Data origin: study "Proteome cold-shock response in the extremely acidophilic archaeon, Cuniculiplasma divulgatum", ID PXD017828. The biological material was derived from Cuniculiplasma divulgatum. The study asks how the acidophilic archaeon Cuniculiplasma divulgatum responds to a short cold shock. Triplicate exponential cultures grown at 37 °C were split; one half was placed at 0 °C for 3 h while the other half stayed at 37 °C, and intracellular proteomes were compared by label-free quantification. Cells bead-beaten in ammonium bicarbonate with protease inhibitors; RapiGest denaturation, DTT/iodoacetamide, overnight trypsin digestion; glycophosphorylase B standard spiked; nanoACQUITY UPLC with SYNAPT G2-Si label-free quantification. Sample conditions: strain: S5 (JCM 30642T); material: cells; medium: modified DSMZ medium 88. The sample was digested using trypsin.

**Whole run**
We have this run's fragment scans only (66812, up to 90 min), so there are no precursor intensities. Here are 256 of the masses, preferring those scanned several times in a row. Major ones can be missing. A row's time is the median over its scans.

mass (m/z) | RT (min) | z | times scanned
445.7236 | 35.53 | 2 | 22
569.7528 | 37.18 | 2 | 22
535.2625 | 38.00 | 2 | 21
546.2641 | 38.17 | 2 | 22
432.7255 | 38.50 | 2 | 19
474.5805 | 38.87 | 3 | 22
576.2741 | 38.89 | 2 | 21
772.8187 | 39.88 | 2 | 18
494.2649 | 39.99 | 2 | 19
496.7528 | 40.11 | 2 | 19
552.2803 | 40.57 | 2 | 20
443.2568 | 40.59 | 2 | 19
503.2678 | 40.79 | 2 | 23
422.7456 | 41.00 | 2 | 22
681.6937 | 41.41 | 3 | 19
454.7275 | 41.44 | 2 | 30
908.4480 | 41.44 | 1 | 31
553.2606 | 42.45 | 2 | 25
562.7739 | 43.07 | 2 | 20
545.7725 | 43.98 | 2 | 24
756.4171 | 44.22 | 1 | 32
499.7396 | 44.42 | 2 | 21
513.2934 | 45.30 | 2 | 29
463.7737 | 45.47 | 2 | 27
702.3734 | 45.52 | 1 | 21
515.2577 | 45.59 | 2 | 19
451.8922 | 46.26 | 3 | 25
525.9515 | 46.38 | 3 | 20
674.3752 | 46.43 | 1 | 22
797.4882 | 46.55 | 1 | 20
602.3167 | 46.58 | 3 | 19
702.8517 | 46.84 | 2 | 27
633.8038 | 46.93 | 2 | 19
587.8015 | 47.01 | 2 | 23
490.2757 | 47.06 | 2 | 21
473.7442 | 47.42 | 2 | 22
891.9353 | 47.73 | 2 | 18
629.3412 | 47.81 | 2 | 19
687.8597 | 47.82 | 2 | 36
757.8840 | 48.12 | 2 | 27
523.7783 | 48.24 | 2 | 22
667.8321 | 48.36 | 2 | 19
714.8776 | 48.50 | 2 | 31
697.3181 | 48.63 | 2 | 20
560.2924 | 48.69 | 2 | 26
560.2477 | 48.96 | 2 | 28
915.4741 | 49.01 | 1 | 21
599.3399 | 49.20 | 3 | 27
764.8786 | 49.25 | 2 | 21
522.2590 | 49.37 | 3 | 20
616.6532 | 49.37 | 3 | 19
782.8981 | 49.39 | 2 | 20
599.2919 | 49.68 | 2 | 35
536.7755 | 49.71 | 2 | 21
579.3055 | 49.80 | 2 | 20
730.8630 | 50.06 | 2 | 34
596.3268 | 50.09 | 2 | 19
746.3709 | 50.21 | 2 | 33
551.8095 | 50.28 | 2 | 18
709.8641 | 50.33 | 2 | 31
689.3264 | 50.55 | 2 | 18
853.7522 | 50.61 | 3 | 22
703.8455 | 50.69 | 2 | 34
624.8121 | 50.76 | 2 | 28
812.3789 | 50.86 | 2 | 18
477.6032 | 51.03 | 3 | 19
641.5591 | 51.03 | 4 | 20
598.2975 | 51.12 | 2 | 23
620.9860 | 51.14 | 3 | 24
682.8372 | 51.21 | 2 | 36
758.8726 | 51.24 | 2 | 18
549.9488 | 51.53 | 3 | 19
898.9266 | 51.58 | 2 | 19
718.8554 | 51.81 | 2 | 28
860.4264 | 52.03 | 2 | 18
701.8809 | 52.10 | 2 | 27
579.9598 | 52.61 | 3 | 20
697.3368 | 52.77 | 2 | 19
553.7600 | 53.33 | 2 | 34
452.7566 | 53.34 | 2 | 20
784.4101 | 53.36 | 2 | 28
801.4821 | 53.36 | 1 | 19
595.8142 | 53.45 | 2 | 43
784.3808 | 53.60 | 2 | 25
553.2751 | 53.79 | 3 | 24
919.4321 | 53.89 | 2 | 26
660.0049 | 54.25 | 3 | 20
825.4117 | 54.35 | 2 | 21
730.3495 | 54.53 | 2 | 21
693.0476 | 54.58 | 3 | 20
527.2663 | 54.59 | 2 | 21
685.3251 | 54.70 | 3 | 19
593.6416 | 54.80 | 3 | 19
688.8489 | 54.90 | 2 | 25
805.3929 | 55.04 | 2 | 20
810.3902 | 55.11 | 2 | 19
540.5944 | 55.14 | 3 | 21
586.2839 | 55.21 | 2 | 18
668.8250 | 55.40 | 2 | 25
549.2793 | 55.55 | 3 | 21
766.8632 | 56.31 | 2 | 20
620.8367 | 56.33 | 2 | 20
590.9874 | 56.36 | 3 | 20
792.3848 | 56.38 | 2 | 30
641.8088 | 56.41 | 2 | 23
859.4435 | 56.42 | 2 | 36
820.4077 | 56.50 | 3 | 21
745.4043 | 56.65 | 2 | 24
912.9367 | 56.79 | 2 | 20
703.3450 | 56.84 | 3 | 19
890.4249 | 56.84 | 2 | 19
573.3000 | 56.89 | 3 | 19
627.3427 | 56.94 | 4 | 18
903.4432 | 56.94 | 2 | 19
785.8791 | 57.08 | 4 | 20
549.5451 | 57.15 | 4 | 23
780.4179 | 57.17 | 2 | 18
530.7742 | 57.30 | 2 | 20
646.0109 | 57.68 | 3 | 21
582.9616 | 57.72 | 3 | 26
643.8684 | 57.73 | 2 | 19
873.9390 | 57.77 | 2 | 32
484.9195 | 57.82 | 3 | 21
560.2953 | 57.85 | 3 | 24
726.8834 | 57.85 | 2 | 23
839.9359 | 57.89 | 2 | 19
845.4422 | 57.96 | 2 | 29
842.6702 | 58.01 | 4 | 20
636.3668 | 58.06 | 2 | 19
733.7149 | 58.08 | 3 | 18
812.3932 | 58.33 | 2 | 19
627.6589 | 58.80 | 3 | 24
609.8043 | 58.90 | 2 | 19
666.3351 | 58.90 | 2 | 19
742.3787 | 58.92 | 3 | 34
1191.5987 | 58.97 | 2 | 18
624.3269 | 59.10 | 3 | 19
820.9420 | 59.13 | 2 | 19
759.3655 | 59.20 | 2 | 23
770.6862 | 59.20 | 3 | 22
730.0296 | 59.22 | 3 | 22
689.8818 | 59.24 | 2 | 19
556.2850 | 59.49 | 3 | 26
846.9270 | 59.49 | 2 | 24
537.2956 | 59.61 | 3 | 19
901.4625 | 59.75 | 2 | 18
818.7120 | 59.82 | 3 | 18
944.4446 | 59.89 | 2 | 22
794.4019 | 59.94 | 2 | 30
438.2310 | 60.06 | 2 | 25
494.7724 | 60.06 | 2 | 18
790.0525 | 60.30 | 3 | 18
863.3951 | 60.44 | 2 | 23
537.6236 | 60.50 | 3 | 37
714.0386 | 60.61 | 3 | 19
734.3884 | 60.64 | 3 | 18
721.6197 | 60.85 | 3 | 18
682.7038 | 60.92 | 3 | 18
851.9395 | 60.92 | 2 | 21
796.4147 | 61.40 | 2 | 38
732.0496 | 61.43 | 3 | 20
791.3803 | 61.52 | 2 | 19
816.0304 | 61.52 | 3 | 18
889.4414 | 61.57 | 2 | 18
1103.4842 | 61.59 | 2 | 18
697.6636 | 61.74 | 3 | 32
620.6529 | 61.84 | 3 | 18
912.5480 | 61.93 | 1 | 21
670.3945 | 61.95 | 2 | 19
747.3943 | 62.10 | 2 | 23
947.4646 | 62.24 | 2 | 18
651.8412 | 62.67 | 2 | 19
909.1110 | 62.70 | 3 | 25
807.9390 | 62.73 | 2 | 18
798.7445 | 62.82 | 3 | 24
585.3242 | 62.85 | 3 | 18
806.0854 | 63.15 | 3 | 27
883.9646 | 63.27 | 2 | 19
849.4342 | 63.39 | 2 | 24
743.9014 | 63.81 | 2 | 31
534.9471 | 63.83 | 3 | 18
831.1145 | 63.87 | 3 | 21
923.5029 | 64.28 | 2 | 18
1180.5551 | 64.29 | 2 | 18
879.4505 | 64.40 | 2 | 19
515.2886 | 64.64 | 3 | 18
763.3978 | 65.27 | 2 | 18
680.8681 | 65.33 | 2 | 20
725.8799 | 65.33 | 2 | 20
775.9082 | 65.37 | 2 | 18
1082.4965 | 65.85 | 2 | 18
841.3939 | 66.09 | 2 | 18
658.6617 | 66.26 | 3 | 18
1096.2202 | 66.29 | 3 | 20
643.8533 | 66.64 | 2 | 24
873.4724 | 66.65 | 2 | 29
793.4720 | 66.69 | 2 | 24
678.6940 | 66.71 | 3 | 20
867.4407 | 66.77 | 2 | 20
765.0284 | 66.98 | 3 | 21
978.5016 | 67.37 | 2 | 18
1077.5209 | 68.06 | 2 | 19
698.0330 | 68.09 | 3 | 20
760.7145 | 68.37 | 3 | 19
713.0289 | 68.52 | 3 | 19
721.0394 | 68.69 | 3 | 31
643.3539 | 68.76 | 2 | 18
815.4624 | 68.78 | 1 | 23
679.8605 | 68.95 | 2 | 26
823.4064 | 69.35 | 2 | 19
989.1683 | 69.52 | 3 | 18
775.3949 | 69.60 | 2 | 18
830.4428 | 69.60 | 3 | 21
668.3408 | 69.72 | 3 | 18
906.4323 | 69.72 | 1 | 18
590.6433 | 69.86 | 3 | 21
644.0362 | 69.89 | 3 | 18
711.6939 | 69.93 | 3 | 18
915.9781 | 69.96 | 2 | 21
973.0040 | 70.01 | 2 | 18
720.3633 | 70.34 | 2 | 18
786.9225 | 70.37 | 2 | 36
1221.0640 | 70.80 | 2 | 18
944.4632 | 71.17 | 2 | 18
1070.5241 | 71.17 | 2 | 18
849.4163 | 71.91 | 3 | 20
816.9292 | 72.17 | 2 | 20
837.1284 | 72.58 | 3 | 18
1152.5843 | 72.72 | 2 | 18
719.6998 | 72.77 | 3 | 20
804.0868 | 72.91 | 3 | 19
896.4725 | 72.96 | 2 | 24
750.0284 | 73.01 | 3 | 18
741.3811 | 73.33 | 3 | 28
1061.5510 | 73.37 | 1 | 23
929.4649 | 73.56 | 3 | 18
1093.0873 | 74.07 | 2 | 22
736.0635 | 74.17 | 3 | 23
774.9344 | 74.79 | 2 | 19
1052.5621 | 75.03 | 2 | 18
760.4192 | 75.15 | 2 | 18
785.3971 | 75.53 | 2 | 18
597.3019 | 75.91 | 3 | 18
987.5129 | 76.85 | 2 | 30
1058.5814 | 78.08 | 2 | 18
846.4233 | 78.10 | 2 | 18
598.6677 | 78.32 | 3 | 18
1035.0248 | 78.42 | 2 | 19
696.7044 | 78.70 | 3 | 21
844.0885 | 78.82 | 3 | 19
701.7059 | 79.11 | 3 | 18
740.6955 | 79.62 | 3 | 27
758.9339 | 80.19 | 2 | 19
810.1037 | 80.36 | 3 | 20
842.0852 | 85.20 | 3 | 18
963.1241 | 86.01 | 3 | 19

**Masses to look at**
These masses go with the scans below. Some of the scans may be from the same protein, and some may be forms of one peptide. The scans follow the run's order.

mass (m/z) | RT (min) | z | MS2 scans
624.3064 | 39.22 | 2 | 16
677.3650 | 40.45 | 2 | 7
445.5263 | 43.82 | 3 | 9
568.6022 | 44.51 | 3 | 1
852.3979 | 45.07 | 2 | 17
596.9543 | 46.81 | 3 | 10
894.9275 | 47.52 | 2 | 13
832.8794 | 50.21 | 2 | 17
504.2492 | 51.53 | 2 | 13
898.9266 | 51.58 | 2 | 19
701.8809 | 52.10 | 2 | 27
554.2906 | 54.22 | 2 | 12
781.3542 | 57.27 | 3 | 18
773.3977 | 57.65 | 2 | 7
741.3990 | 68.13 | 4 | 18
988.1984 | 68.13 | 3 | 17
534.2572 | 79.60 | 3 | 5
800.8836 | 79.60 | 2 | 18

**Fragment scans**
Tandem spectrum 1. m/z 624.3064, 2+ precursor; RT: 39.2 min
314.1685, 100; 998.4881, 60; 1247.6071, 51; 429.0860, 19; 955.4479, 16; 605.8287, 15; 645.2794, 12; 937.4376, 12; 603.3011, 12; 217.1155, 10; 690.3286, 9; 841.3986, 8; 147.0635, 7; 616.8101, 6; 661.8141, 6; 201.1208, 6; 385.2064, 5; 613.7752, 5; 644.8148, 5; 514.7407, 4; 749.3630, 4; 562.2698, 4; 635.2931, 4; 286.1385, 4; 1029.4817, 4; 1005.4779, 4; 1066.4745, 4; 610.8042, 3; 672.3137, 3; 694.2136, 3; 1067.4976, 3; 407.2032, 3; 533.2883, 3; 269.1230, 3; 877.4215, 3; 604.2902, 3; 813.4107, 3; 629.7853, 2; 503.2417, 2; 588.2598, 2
Matched peaks: y9++ = 503.2417 | y5+ = 533.2883 | y7+ = 749.3630 | y8+ = 877.4215 | y9+ = 1005.4779 | precursor+ = 1247.6071
Putative IDs:
* IEQQTDGMIGR	90%
Protein: Molybdenum cofactor biosynthesis protein A (CPM_1325, A0A1N5VD32)

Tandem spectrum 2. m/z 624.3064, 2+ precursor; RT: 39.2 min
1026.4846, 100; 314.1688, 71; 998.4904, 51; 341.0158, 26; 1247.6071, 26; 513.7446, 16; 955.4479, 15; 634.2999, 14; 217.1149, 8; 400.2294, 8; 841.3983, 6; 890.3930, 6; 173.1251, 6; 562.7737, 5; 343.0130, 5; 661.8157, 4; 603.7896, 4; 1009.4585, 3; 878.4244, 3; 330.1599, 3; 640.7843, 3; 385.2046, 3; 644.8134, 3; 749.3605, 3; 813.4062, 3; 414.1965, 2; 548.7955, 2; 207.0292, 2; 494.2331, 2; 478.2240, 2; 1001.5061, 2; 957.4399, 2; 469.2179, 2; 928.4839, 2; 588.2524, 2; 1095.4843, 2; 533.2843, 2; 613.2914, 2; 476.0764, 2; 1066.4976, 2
Matched peaks: y9-H2O++ = 494.2331 | y5+ = 533.2843 | y7+ = 749.3605 | precursor+ = 1247.6071
Putative IDs:
* IEQQTDGMIGR	60%
Protein: Molybdenum cofactor biosynthesis protein A (CPM_1325, A0A1N5VD32), if the peptide is right

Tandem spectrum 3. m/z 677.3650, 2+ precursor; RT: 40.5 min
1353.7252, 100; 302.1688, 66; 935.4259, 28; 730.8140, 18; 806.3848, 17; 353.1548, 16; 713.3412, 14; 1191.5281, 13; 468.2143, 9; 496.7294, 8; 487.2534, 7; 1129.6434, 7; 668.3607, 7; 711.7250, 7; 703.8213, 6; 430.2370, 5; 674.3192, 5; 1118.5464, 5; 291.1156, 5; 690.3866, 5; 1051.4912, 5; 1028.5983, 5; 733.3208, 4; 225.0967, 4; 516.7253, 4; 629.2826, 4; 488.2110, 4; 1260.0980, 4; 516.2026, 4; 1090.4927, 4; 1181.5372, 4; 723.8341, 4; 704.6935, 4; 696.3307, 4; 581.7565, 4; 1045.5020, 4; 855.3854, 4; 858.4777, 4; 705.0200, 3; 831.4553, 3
Matched peaks: b2+ = 225.0967 | precursor-H2O++ = 668.3607 | y8+ = 858.4777 | y10+ = 1028.5983 | y11+ = 1129.6434 | precursor+ = 1353.7252
Putative IDs:
* SHTGLGNVVVTNR	90%
Protein: Molybdenum cofactor biosynthesis protein A (CPM_1325, A0A1N5VD32)

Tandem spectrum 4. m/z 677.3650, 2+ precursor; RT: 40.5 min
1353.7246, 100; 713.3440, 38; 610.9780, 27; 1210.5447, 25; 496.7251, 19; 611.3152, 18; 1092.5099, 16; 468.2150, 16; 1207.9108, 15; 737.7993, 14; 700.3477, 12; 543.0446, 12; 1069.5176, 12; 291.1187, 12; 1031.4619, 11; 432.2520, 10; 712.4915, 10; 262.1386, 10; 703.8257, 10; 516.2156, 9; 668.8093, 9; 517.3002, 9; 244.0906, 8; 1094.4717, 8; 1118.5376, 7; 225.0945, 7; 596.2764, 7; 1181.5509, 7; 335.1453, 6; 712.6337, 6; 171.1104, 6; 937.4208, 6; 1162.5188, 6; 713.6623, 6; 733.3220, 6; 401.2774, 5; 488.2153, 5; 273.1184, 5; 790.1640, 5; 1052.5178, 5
Matched peaks: b2+ = 225.0945 | precursor+ = 1353.7246
Putative IDs:
* SHTGLGNVVVTNR	60%
Protein: Molybdenum cofactor biosynthesis protein A (CPM_1325, A0A1N5VD32), if the peptide is right

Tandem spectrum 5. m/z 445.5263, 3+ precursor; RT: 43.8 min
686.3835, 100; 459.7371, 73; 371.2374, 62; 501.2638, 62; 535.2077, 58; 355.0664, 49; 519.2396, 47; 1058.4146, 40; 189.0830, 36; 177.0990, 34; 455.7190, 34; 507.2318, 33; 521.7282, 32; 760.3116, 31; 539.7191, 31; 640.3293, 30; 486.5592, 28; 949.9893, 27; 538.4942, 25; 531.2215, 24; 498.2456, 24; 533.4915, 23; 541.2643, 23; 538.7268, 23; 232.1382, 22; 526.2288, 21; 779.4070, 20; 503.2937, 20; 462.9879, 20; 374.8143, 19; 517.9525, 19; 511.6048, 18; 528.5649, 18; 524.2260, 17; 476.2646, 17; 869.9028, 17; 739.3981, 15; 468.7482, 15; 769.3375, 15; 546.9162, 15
Matched peaks: y2+ = 232.1382 | b6+ = 760.3116
Putative IDs:
* C[Carbamidomethyl]DIHYAMPDGR	60%
Protein: Molybdenum cofactor biosynthesis protein A (CPM_1325, A0A1N5VD32), if the peptide is right

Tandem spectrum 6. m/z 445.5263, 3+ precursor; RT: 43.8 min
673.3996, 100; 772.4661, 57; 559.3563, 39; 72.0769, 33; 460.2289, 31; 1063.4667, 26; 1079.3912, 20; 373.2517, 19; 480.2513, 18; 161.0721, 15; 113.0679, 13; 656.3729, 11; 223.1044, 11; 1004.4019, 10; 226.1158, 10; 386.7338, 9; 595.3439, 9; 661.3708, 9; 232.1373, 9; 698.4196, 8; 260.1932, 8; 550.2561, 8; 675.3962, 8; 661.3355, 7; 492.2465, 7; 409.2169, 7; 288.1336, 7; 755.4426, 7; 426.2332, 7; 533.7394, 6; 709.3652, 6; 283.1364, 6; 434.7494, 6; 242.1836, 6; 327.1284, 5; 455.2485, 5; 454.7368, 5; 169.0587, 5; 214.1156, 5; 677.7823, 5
Matched peaks: y2+ = 232.1373 | y5++ = 288.1336
Putative IDs:
* C[Carbamidomethyl]DIHYAMPDGR	60%
Protein: Molybdenum cofactor biosynthesis protein A (CPM_1325, A0A1N5VD32), if the peptide is right

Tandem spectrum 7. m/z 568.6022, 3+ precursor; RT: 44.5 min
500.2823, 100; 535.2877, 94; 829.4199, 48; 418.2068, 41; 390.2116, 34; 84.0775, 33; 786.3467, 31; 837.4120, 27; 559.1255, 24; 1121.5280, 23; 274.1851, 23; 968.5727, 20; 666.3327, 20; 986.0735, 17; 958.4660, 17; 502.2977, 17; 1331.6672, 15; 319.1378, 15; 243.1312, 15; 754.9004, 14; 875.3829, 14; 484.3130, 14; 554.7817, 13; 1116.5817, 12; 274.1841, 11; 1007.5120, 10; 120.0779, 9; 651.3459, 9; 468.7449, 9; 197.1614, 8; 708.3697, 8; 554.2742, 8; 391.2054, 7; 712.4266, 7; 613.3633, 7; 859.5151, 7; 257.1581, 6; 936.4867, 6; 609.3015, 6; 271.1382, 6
Matched peaks: y10-NH3++ = 609.3015 | y11++ = 666.3327 | y7+ = 829.4199 | b7+ = 875.3829 | y8+ = 958.4660 | y9+ = 1121.5280 | y11+ = 1331.6672
Putative IDs:
* ENEPIYEPSQDQVR	90%
Protein: Molybdenum cofactor biosynthesis protein A (CPM_1325, A0A1N5VD32)

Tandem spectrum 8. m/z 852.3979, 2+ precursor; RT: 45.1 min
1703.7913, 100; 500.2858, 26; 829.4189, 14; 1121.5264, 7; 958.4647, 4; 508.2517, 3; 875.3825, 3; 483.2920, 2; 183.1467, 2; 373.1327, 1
Same neutral mass as scan 7, at another charge. Shared peaks include scan 7's b7+, y7+, y8+ and y9+.
Matched peaks: b3+ = 373.1327 | y7+ = 829.4189 | b7+ = 875.3825 | y8+ = 958.4647 | y9+ = 1121.5264 | precursor+ = 1703.7913
Putative IDs:
* ENEPIYEPSQDQVR	90%
Protein: Molybdenum cofactor biosynthesis protein A (CPM_1325, A0A1N5VD32)

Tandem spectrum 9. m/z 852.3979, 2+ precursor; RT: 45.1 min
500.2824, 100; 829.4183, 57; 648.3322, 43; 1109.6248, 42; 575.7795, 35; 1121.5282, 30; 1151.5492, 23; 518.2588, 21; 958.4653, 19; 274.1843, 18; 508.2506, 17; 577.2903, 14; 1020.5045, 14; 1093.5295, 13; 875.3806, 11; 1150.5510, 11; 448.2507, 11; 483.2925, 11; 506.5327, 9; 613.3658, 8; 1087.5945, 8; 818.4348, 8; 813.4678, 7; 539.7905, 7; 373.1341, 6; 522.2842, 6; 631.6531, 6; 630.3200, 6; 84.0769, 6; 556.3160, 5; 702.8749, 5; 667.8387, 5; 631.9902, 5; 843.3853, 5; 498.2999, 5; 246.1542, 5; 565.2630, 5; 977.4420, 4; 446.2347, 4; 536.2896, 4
Same precursor as scan 8 and at about the same time. Recurring here: scan 8's b3+, b7+, y7+, y8+ and y9+.
Matched peaks: y2+ = 274.1843 | b3+ = 373.1341 | b5-H2O+ = 565.2630 | y7+ = 829.4183 | precursor-H2O++ = 843.3853 | b7+ = 875.3806 | y8+ = 958.4653 | y9+ = 1121.5282
Putative IDs:
* ENEPIYEPSQDQVR	90%
Protein: Molybdenum cofactor biosynthesis protein A (CPM_1325, A0A1N5VD32)

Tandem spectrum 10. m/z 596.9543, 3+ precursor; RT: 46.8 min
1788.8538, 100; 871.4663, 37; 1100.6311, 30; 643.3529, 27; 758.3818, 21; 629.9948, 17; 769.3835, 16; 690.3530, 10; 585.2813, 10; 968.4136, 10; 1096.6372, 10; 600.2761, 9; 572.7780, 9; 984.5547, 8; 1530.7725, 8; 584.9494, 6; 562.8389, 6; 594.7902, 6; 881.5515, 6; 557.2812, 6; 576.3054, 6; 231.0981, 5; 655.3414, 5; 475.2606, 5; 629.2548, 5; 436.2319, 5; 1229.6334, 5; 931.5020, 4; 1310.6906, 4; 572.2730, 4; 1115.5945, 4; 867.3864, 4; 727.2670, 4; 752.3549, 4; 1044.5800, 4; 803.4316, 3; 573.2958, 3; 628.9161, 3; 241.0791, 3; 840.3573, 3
Matched peaks: a2+ = 231.0981 | b2-H2O+ = 241.0791 | y4+ = 475.2606 | y5+ = 576.3054 | y6+ = 690.3530 | b6-H2O+ = 727.2670 | y7+ = 803.4316 | b7-H2O+ = 840.3573 | y8+ = 931.5020 | b8-H2O+ = 968.4136 | y9+ = 1044.5800 | y11+ = 1310.6906 | y13+ = 1530.7725 | precursor+ = 1788.8538
Putative IDs:
* EEGYEHIQLNTNSVR	99%
Protein: Molybdenum cofactor biosynthesis protein A (CPM_1325, A0A1N5VD32)

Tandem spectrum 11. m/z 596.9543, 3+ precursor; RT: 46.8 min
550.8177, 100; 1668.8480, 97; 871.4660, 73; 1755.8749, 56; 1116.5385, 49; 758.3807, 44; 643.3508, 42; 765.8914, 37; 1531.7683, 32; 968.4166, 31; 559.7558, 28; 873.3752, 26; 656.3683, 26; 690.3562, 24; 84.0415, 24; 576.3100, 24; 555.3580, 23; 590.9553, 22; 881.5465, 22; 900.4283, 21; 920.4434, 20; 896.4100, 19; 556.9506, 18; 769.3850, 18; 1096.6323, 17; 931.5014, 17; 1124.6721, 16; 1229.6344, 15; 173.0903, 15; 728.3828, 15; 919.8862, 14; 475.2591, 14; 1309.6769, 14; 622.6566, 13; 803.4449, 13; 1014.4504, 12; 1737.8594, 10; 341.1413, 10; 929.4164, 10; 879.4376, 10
The same precursor as scan 10 and at about the same time. Recurring here: scan 10's y4+, y5+, y6+, y7+ and y8+.
Matched peaks: y4+ = 475.2591 | y5+ = 576.3100 | precursor-H2O+++ = 590.9553 | y6+ = 690.3562 | y12-H2O++ = 728.3828 | y13++ = 765.8914 | y7+ = 803.4449 | y8+ = 931.5014 | b8-H2O+ = 968.4166
Putative IDs:
* EEGYEHIQLNTNSVR	90%
Protein: Molybdenum cofactor biosynthesis protein A (CPM_1325, A0A1N5VD32)

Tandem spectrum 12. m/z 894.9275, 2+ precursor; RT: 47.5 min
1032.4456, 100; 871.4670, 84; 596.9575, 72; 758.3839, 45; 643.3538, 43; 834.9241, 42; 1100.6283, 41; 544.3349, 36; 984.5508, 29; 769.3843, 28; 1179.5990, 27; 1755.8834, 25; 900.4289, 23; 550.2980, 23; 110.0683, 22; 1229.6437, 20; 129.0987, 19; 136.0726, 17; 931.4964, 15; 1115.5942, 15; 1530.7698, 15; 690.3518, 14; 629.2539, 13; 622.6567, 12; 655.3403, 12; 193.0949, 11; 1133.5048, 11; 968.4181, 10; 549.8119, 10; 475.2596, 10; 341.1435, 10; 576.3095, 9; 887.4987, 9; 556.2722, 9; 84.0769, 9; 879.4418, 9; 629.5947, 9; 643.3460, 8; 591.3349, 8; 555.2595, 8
Same neutral mass as scan 10, at another charge. Recurring here: scan 10's y4+, y5+, y6+, y8+ and y13+.
Matched peaks: y4+ = 475.2596 | y5+ = 576.3095 | y6+ = 690.3518 | y8+ = 931.4964 | b8-H2O+ = 968.4181 | y13+ = 1530.7698
Putative IDs:
* EEGYEHIQLNTNSVR	90%
Protein: Molybdenum cofactor biosynthesis protein A (CPM_1325, A0A1N5VD32)

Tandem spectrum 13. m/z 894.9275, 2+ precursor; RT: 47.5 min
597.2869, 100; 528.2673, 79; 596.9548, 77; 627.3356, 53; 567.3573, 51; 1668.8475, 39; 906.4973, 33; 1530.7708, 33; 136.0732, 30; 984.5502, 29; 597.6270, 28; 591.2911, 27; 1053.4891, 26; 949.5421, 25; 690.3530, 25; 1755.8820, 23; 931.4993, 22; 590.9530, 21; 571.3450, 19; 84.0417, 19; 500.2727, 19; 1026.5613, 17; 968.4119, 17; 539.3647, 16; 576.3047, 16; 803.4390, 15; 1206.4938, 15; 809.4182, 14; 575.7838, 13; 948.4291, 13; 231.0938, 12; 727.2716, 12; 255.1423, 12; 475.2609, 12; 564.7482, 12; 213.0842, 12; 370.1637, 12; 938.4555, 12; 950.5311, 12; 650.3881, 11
Same precursor as scan 12 and at about the same time. Shared peaks include scan 12's y4+, y5+, y6+, y8+ and y13+.
Matched peaks: Imm-Y = 136.0732 | a2+ = 231.0938 | y4+ = 475.2609 | y5+ = 576.3047 | y6+ = 690.3530 | b6-H2O+ = 727.2716 | y7+ = 803.4390 | y8+ = 931.4993 | b8-H2O+ = 968.4119 | y9-H2O+ = 1026.5613 | y13+ = 1530.7708
Putative IDs:
* EEGYEHIQLNTNSVR	90%
Protein: Molybdenum cofactor biosynthesis protein A (CPM_1325, A0A1N5VD32)

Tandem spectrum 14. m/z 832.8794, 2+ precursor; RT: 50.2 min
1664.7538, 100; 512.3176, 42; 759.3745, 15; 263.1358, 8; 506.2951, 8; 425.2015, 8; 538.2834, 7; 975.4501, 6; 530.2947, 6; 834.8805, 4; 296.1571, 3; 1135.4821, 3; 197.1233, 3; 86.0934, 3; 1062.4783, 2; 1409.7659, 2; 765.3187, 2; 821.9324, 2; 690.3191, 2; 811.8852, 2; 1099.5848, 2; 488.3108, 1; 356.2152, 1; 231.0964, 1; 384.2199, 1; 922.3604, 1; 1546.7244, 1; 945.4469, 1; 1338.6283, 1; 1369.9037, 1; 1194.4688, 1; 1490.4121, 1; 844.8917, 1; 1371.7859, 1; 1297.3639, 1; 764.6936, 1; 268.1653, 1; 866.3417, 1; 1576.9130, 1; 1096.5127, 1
Matched peaks: b6+ = 690.3191 | y6+ = 765.3187 | y8+ = 975.4501 | y9+ = 1135.4821 | precursor+ = 1664.7538
Putative IDs:
* VTESLC[Carbamidomethyl]PIC[Carbamidomethyl]VDDEK	60%
Protein: Molybdenum cofactor biosynthesis protein A (CPM_1325, A0A1N5VD32), if the peptide is right

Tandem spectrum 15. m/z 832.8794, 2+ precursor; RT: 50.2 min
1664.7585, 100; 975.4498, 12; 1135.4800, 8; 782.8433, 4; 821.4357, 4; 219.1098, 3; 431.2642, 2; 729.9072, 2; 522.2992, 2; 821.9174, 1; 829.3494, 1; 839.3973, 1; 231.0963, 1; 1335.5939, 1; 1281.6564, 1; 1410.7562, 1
Matched peaks: y8+ = 975.4498 | y9+ = 1135.4800 | y11+ = 1335.5939 | precursor+ = 1664.7585
Putative IDs:
* VTESLC[Carbamidomethyl]PIC[Carbamidomethyl]VDDEK	60%
Protein: Molybdenum cofactor biosynthesis protein A (CPM_1325, A0A1N5VD32), if the peptide is right

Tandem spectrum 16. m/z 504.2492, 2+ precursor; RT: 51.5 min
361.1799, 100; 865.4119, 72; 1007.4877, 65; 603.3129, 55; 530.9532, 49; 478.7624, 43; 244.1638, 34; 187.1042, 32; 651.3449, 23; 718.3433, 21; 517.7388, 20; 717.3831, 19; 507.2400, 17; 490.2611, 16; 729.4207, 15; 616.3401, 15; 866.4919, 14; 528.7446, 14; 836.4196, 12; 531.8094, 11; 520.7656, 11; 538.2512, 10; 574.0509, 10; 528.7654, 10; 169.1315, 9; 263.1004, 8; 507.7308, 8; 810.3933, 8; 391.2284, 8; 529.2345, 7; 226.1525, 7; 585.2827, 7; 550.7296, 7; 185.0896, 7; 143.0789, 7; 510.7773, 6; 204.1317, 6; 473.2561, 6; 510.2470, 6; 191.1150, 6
Matched peaks: b2+ = 143.0789 | y2-H2O+ = 226.1525 | y2+ = 244.1638 | y3+ = 391.2284 | y5+ = 603.3129 | y6+ = 718.3433 | y7+ = 865.4119
Putative IDs:
* AAFDPDFPK	90%
Protein: Molybdenum cofactor biosynthesis protein A (CPM_1325, A0A1N5VD32)

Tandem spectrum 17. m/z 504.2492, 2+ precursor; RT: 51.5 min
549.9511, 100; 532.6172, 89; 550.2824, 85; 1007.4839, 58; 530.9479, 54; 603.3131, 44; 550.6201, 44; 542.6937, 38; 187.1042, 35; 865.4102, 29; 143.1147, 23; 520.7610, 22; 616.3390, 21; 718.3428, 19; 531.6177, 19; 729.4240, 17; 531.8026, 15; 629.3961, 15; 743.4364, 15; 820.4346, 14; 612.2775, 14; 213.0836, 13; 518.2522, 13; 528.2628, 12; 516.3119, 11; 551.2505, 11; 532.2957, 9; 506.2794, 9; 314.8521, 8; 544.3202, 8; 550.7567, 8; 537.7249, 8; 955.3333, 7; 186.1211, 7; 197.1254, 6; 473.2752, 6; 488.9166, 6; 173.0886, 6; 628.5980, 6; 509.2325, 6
Same precursor as scan 16 and at about the same time. The peaks in common include scan 16's y5+, y6+ and y7+.
Matched peaks: y5+ = 603.3131 | y6+ = 718.3428 | y7+ = 865.4102 | precursor+ = 1007.4839
Putative IDs:
* AAFDPDFPK	90%
Protein: Molybdenum cofactor biosynthesis protein A (CPM_1325, A0A1N5VD32)

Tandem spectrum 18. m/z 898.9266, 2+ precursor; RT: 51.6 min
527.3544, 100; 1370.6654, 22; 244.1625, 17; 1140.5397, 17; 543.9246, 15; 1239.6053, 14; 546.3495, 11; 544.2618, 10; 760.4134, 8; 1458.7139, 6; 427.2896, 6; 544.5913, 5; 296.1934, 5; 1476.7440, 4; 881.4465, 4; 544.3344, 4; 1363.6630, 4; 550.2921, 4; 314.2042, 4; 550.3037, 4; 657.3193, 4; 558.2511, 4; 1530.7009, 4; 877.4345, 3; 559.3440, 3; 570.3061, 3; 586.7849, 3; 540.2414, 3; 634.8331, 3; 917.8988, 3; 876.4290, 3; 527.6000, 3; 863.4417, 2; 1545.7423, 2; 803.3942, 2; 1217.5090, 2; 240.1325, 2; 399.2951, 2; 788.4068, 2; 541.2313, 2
Matched peaks: b6-H2O+ = 540.2414 | b6-NH3+ = 541.2313 | b6+ = 558.2511 | b7+ = 657.3193 | y8+ = 876.4290 | y10+ = 1140.5397 | y11+ = 1239.6053
Putative IDs:
* EAGSNVVYTSFDGPTPR	60%
Protein: Molybdenum cofactor biosynthesis protein A (CPM_1325, A0A1N5VD32), if the peptide is right

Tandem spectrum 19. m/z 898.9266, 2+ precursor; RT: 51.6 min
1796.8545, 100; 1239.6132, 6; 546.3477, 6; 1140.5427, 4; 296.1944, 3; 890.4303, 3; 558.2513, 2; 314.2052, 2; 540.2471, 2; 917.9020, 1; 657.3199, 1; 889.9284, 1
Matched peaks: b6-H2O+ = 540.2471 | b6+ = 558.2513 | b7+ = 657.3199 | precursor-H2O++ = 889.9284 | precursor-NH3++ = 890.4303 | y10+ = 1140.5427 | y11+ = 1239.6132 | precursor+ = 1796.8545
Putative IDs:
* EAGSNVVYTSFDGPTPR	60%
Protein: Molybdenum cofactor biosynthesis protein A (CPM_1325, A0A1N5VD32), if the peptide is right

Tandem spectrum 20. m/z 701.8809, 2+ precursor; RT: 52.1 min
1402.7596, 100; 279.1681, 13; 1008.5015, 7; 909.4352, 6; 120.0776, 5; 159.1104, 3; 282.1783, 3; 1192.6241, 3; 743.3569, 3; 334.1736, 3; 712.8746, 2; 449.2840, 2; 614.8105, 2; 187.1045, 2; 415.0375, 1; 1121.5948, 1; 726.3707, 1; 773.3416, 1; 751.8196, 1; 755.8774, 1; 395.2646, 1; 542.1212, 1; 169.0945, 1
Matched peaks: b3+ = 282.1783 | b4+ = 395.2646 | y8+ = 909.4352 | y9+ = 1008.5015 | y10+ = 1121.5948 | y11+ = 1192.6241 | precursor+ = 1402.7596
Putative IDs:
* IPAIVYENAGEVK	90%
Protein: Molybdenum cofactor biosynthesis protein A (CPM_1325, A0A1N5VD32)

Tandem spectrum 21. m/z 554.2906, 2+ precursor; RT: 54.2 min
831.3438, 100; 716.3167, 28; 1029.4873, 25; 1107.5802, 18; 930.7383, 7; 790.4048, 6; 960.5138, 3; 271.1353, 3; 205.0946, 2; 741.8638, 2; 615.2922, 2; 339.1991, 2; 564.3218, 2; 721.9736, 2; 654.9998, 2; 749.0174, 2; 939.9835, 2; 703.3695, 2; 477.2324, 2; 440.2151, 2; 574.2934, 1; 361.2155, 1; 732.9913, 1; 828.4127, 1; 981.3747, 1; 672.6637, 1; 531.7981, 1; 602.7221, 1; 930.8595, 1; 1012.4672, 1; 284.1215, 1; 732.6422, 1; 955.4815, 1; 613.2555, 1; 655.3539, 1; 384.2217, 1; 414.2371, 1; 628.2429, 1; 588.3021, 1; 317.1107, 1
Matched peaks: b2+ = 205.0946 | y3+ = 361.2155 | y6+ = 703.3695 | y7+ = 790.4048 | y9+ = 960.5138 | precursor+ = 1107.5802
Putative IDs:
* FGLSNIDSVR	90%
Protein: Molybdenum cofactor biosynthesis protein A (CPM_1325, A0A1N5VD32)

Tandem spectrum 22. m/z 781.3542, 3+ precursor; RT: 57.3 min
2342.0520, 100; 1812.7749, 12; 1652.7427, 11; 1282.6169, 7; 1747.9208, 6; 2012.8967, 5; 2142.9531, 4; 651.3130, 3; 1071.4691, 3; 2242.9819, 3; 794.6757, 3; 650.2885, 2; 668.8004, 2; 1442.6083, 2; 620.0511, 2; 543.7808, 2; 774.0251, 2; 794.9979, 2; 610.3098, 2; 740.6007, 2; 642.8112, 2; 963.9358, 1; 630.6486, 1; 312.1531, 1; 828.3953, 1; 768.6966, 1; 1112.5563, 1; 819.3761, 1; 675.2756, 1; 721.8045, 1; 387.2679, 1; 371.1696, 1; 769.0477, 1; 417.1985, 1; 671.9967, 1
Matched peaks: b3-H2O+ = 312.1531 | b4+ = 417.1985 | y11++ = 721.8045 | y17++ = 1071.4691 | y11+ = 1442.6083 | y13+ = 1652.7427 | y14+ = 1812.7749 | y16+ = 2012.8967 | y18+ = 2242.9819 | precursor+ = 2342.0520
Putative IDs:
* VTESLC[Carbamidomethyl]PIC[Carbamidomethyl]VDDEKFDQMR	90%
Protein: Molybdenum cofactor biosynthesis protein A (CPM_1325, A0A1N5VD32)

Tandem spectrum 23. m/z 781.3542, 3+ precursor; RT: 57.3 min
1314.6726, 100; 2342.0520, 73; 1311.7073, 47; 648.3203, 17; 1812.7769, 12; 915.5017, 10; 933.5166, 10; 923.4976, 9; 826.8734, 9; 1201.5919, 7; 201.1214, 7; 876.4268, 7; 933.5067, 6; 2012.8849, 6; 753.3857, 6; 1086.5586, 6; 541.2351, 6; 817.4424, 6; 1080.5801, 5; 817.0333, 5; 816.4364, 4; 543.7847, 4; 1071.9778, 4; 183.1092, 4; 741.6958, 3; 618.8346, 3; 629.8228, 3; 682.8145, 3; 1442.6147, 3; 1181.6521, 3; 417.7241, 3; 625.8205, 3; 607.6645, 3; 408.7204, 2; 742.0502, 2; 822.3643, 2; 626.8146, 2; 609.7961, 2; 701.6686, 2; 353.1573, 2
The same precursor as scan 22 and at about the same time. Shared peaks include scan 22's y11+, y14+ and y16+.
Matched peaks: b2-H2O+ = 183.1092 | b2+ = 201.1214 | y13++ = 826.8734 | y11+ = 1442.6147 | y14+ = 1812.7769 | y16+ = 2012.8849 | precursor+ = 2342.0520
Putative IDs:
* VTESLC[Carbamidomethyl]PIC[Carbamidomethyl]VDDEKFDQMR	90%
Protein: Molybdenum cofactor biosynthesis protein A (CPM_1325, A0A1N5VD32)

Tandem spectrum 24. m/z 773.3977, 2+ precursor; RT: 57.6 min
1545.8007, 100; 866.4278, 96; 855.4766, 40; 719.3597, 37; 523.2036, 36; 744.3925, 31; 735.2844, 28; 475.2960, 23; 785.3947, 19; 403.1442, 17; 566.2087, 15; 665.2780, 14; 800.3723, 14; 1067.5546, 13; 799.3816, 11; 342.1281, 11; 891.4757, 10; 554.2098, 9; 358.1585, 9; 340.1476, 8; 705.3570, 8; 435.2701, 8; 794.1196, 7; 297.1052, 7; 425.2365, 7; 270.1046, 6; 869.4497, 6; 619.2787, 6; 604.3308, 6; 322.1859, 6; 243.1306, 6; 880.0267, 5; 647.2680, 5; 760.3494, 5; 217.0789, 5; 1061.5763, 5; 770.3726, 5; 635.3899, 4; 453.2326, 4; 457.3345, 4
Matched peaks: b2+ = 243.1306 | y6+ = 744.3925 | b8-NH3+ = 785.3947 | y7+ = 891.4757 | y9+ = 1061.5763 | precursor+ = 1545.8007
Putative IDs:
* EIGGQGLFVNEINR	90%
Protein: Hydroxymethylbilane synthase (CSP5_1513, A0A1N5VU37)

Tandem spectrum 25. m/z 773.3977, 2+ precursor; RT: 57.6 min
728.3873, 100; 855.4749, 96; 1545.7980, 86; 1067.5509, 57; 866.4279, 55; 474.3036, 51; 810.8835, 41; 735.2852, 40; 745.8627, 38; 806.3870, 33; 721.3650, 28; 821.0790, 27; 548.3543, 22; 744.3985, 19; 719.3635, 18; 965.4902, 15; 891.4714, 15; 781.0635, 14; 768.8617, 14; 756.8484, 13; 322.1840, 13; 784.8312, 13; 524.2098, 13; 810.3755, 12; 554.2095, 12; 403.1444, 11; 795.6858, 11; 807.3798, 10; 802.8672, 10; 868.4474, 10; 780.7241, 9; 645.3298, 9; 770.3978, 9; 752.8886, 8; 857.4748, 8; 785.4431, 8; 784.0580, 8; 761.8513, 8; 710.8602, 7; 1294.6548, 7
Matched peaks: y5+ = 645.3298 | y6+ = 744.3985 | y7+ = 891.4714 | precursor+ = 1545.7980
Putative IDs:
* EIGGQGLFVNEINR	60%
Protein: Hydroxymethylbilane synthase (CSP5_1513, A0A1N5VU37), if the peptide is right

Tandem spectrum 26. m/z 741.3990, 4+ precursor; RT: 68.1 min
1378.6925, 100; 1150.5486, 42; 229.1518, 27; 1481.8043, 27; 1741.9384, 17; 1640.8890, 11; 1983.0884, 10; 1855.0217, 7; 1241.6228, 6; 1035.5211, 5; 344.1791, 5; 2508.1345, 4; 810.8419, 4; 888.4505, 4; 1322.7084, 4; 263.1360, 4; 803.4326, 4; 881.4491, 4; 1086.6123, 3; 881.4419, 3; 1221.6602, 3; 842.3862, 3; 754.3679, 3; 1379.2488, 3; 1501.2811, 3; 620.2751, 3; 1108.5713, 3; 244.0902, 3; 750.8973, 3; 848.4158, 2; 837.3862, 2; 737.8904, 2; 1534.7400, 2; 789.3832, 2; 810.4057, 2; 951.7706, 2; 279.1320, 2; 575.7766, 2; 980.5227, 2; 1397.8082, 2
Matched peaks: b2+ = 244.0902 | b8+ = 810.4057 | b9+ = 881.4491 | b10+ = 980.5227 | y9+ = 1086.6123 | b11+ = 1108.5713 | b12+ = 1221.6602 | b13+ = 1322.7084 | y12+ = 1397.8082 | precursor++ = 1481.8043 | y15+ = 1640.8890 | y16+ = 1741.9384 | y17+ = 1855.0217 | y18+ = 1983.0884
Putative IDs:
* NEKPVGANAVQITGGEPTIRDDILDVIK	90%
Protein: Molybdenum cofactor biosynthesis protein A (CPM_1325, A0A1N5VD32)

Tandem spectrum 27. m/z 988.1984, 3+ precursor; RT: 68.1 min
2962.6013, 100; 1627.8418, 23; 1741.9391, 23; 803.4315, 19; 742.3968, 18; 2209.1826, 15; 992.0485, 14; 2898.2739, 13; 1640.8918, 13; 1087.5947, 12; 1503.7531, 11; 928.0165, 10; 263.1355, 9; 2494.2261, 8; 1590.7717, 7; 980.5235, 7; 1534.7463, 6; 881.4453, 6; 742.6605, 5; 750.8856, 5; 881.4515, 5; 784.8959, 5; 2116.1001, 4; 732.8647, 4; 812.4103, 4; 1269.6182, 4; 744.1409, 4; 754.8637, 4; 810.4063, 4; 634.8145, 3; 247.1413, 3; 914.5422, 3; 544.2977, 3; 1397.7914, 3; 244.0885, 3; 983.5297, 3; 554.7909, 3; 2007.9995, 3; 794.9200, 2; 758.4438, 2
Same neutral mass as scan 26, at another charge and at about the same time. Recurring here: scan 26's b2+, b8+, b9+, b10+, y12+, y15+ and y16+.
Matched peaks: b2+ = 244.0885 | b11++ = 554.7909 | b8+ = 810.4063 | b9+ = 881.4453 | y17++ = 928.0165 | b10+ = 980.5235 | y18-NH3++ = 983.5297 | y18++ = 992.0485 | y12+ = 1397.7914 | y15+ = 1640.8918 | y16+ = 1741.9391 | precursor+ = 2962.6013
Putative IDs:
* NEKPVGANAVQITGGEPTIRDDILDVIK	90%
Protein: Molybdenum cofactor biosynthesis protein A (CPM_1325, A0A1N5VD32)

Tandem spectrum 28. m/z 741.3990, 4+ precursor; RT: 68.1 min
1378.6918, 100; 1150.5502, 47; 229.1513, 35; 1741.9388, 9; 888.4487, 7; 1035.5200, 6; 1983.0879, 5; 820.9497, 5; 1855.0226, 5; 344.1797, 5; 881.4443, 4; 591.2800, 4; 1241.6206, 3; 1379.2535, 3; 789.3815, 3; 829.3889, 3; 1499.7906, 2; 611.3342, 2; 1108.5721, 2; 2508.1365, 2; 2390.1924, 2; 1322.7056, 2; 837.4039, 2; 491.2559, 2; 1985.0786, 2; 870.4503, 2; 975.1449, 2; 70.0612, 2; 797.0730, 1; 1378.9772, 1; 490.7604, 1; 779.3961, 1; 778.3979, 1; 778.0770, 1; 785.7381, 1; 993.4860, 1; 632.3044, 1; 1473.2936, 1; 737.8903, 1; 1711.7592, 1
The same precursor as scan 26 and at about the same time. Shared peaks include that scan's b9+, b11+, b13+, y16+, y17+ and y18+.
Matched peaks: b10++ = 490.7604 | b12++ = 611.3342 | y15++ = 820.9497 | b9+ = 881.4443 | b11+ = 1108.5721 | b13+ = 1322.7056 | y16+ = 1741.9388 | y17+ = 1855.0226 | y18+ = 1983.0879
Putative IDs:
* NEKPVGANAVQITGGEPTIRDDILDVIK	60%
Protein: Molybdenum cofactor biosynthesis protein A (CPM_1325, A0A1N5VD32), if the peptide is right

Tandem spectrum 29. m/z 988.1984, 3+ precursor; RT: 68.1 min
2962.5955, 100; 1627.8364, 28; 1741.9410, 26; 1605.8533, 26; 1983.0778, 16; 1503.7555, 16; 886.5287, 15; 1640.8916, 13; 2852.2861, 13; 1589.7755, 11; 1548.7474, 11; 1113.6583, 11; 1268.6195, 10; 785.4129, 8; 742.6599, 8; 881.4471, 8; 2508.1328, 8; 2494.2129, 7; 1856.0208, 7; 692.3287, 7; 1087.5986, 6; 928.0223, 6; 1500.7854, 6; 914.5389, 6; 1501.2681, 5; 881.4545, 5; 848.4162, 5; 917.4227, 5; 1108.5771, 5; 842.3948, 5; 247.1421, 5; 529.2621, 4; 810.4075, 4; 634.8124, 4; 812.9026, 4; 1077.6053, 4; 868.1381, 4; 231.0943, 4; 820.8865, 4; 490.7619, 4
The same precursor as scan 27 and at about the same time. Shared peaks include scan 27's b8+, b9+, y15+, y16+ and y17++.
Matched peaks: b10++ = 490.7619 | b8+ = 810.4075 | b9+ = 881.4471 | y17++ = 928.0223 | b11+ = 1108.5771 | b16-NH3+ = 1548.7474 | y15+ = 1640.8916 | y16+ = 1741.9410 | y18+ = 1983.0778 | precursor+ = 2962.5955
Putative IDs:
* NEKPVGANAVQITGGEPTIRDDILDVIK	60%
Protein: Molybdenum cofactor biosynthesis protein A (CPM_1325, A0A1N5VD32), if the peptide is right

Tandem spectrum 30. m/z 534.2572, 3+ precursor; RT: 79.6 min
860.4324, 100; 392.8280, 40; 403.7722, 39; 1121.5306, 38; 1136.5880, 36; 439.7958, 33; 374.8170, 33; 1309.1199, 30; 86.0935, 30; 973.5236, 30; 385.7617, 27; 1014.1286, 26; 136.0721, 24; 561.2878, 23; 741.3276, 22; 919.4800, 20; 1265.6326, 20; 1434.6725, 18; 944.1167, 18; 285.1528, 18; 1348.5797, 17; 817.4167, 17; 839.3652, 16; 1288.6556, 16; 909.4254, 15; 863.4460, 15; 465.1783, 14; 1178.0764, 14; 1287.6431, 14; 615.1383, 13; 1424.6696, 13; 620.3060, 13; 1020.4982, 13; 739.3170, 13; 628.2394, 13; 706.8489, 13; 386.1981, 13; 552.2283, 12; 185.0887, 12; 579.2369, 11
Matched peaks: Imm-L/I = 86.0935 | b4+ = 465.1783 | y5+ = 561.2878 | b5+ = 628.2394 | y12++ = 706.8489 | b6+ = 741.3276 | y8+ = 860.4324 | y9+ = 973.5236 | y10+ = 1136.5880 | y11+ = 1265.6326
Putative IDs:
* GMFEYIGELADDIK	90%
Protein: Molybdenum cofactor biosynthesis protein A (CPM_1325, A0A1N5VD32)

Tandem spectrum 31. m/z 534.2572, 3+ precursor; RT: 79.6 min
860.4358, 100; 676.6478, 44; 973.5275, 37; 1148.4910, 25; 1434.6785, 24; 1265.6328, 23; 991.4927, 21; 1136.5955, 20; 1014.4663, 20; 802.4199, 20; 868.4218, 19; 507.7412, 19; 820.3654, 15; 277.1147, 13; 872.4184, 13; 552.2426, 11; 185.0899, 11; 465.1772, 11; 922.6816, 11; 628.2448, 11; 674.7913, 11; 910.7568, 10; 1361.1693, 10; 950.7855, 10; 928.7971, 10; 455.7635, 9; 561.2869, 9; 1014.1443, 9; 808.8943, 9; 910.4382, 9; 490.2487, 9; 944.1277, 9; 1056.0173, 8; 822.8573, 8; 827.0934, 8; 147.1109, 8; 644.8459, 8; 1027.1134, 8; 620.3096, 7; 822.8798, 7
The same precursor as scan 30 and at about the same time. Shared peaks include scan 30's b4+, b5+, y5+, y8+, y9+, y10+ and y11+.
Matched peaks: y1+ = 147.1109 | b4+ = 465.1772 | y4+ = 490.2487 | y5+ = 561.2869 | b5+ = 628.2448 | y8+ = 860.4358 | y9+ = 973.5275 | y10+ = 1136.5955 | y11+ = 1265.6328
Putative IDs:
* GMFEYIGELADDIK	99%
Protein: Molybdenum cofactor biosynthesis protein A (CPM_1325, A0A1N5VD32)

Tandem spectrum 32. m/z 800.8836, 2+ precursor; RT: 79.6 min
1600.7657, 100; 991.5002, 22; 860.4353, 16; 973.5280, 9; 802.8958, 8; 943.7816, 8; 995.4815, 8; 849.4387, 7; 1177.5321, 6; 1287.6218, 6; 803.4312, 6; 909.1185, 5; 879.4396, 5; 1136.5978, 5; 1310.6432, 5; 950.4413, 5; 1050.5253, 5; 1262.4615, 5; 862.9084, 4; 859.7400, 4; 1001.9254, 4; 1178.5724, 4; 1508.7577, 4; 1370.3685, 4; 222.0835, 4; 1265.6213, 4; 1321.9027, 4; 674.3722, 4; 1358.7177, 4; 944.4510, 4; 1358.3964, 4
Same neutral mass as scan 30, at another charge and at about the same time. Shared peaks include that scan's y8+, y9+, y10+ and y11+.
Matched peaks: y6+ = 674.3722 | y8+ = 860.4353 | y9+ = 973.5280 | y10+ = 1136.5978 | y11+ = 1265.6213 | precursor+ = 1600.7657
Putative IDs:
* GMFEYIGELADDIK	90%
Protein: Molybdenum cofactor biosynthesis protein A (CPM_1325, A0A1N5VD32)

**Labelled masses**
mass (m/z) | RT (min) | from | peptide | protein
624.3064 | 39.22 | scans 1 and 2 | IEQQTDGMIGR | Molybdenum cofactor biosynthesis protein A (A0A1N5VD32)
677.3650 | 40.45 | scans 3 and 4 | SHTGLGNVVVTNR | Molybdenum cofactor biosynthesis protein A (A0A1N5VD32)
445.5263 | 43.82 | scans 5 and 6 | C[Carbamidomethyl]DIHYAMPDGR (uncertain) | Molybdenum cofactor biosynthesis protein A (A0A1N5VD32), if the peptide is right
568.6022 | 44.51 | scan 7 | ENEPIYEPSQDQVR | Molybdenum cofactor biosynthesis protein A (A0A1N5VD32)
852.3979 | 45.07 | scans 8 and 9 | ENEPIYEPSQDQVR | Molybdenum cofactor biosynthesis protein A (A0A1N5VD32)
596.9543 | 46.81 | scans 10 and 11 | EEGYEHIQLNTNSVR | Molybdenum cofactor biosynthesis protein A (A0A1N5VD32)
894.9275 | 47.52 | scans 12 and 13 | EEGYEHIQLNTNSVR | Molybdenum cofactor biosynthesis protein A (A0A1N5VD32)
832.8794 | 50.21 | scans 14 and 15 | VTESLC[Carbamidomethyl]PIC[Carbamidomethyl]VDDEK (uncertain) | Molybdenum cofactor biosynthesis protein A (A0A1N5VD32), if the peptide is right
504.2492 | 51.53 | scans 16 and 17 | AAFDPDFPK | Molybdenum cofactor biosynthesis protein A (A0A1N5VD32)
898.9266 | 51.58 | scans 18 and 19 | EAGSNVVYTSFDGPTPR (uncertain) | Molybdenum cofactor biosynthesis protein A (A0A1N5VD32), if the peptide is right
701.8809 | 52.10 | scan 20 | IPAIVYENAGEVK | Molybdenum cofactor biosynthesis protein A (A0A1N5VD32)
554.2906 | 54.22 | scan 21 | FGLSNIDSVR | Molybdenum cofactor biosynthesis protein A (A0A1N5VD32)
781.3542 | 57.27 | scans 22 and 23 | VTESLC[Carbamidomethyl]PIC[Carbamidomethyl]VDDEKFDQMR | Molybdenum cofactor biosynthesis protein A (A0A1N5VD32)
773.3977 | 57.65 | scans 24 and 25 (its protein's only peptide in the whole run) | EIGGQGLFVNEINR | Hydroxymethylbilane synthase (A0A1N5VU37) (rests on one peptide)
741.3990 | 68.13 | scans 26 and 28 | NEKPVGANAVQITGGEPTIRDDILDVIK | Molybdenum cofactor biosynthesis protein A (A0A1N5VD32)
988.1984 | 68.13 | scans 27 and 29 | NEKPVGANAVQITGGEPTIRDDILDVIK | Molybdenum cofactor biosynthesis protein A (A0A1N5VD32)
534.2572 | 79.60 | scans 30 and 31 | GMFEYIGELADDIK | Molybdenum cofactor biosynthesis protein A (A0A1N5VD32)
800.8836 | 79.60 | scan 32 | GMFEYIGELADDIK | Molybdenum cofactor biosynthesis protein A (A0A1N5VD32)

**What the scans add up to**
- Scans 1, 3, 7, 8, 9, 10, 11, 12, 13, 16, 17, 20, 21, 22, 23, 26, 27, 30, 31 and 32: 10 peptides of Molybdenum cofactor biosynthesis protein A (CPM_1325, A0A1N5VD32). These scans cover residues 50-81, 142-154, 168-181, 189-216, 220-243, 307-316, 348-358 and 415-428 of its 607 residues. Scans 2, 4, 5, 6, 14, 15, 18, 19, 28 and 29 may belong here too.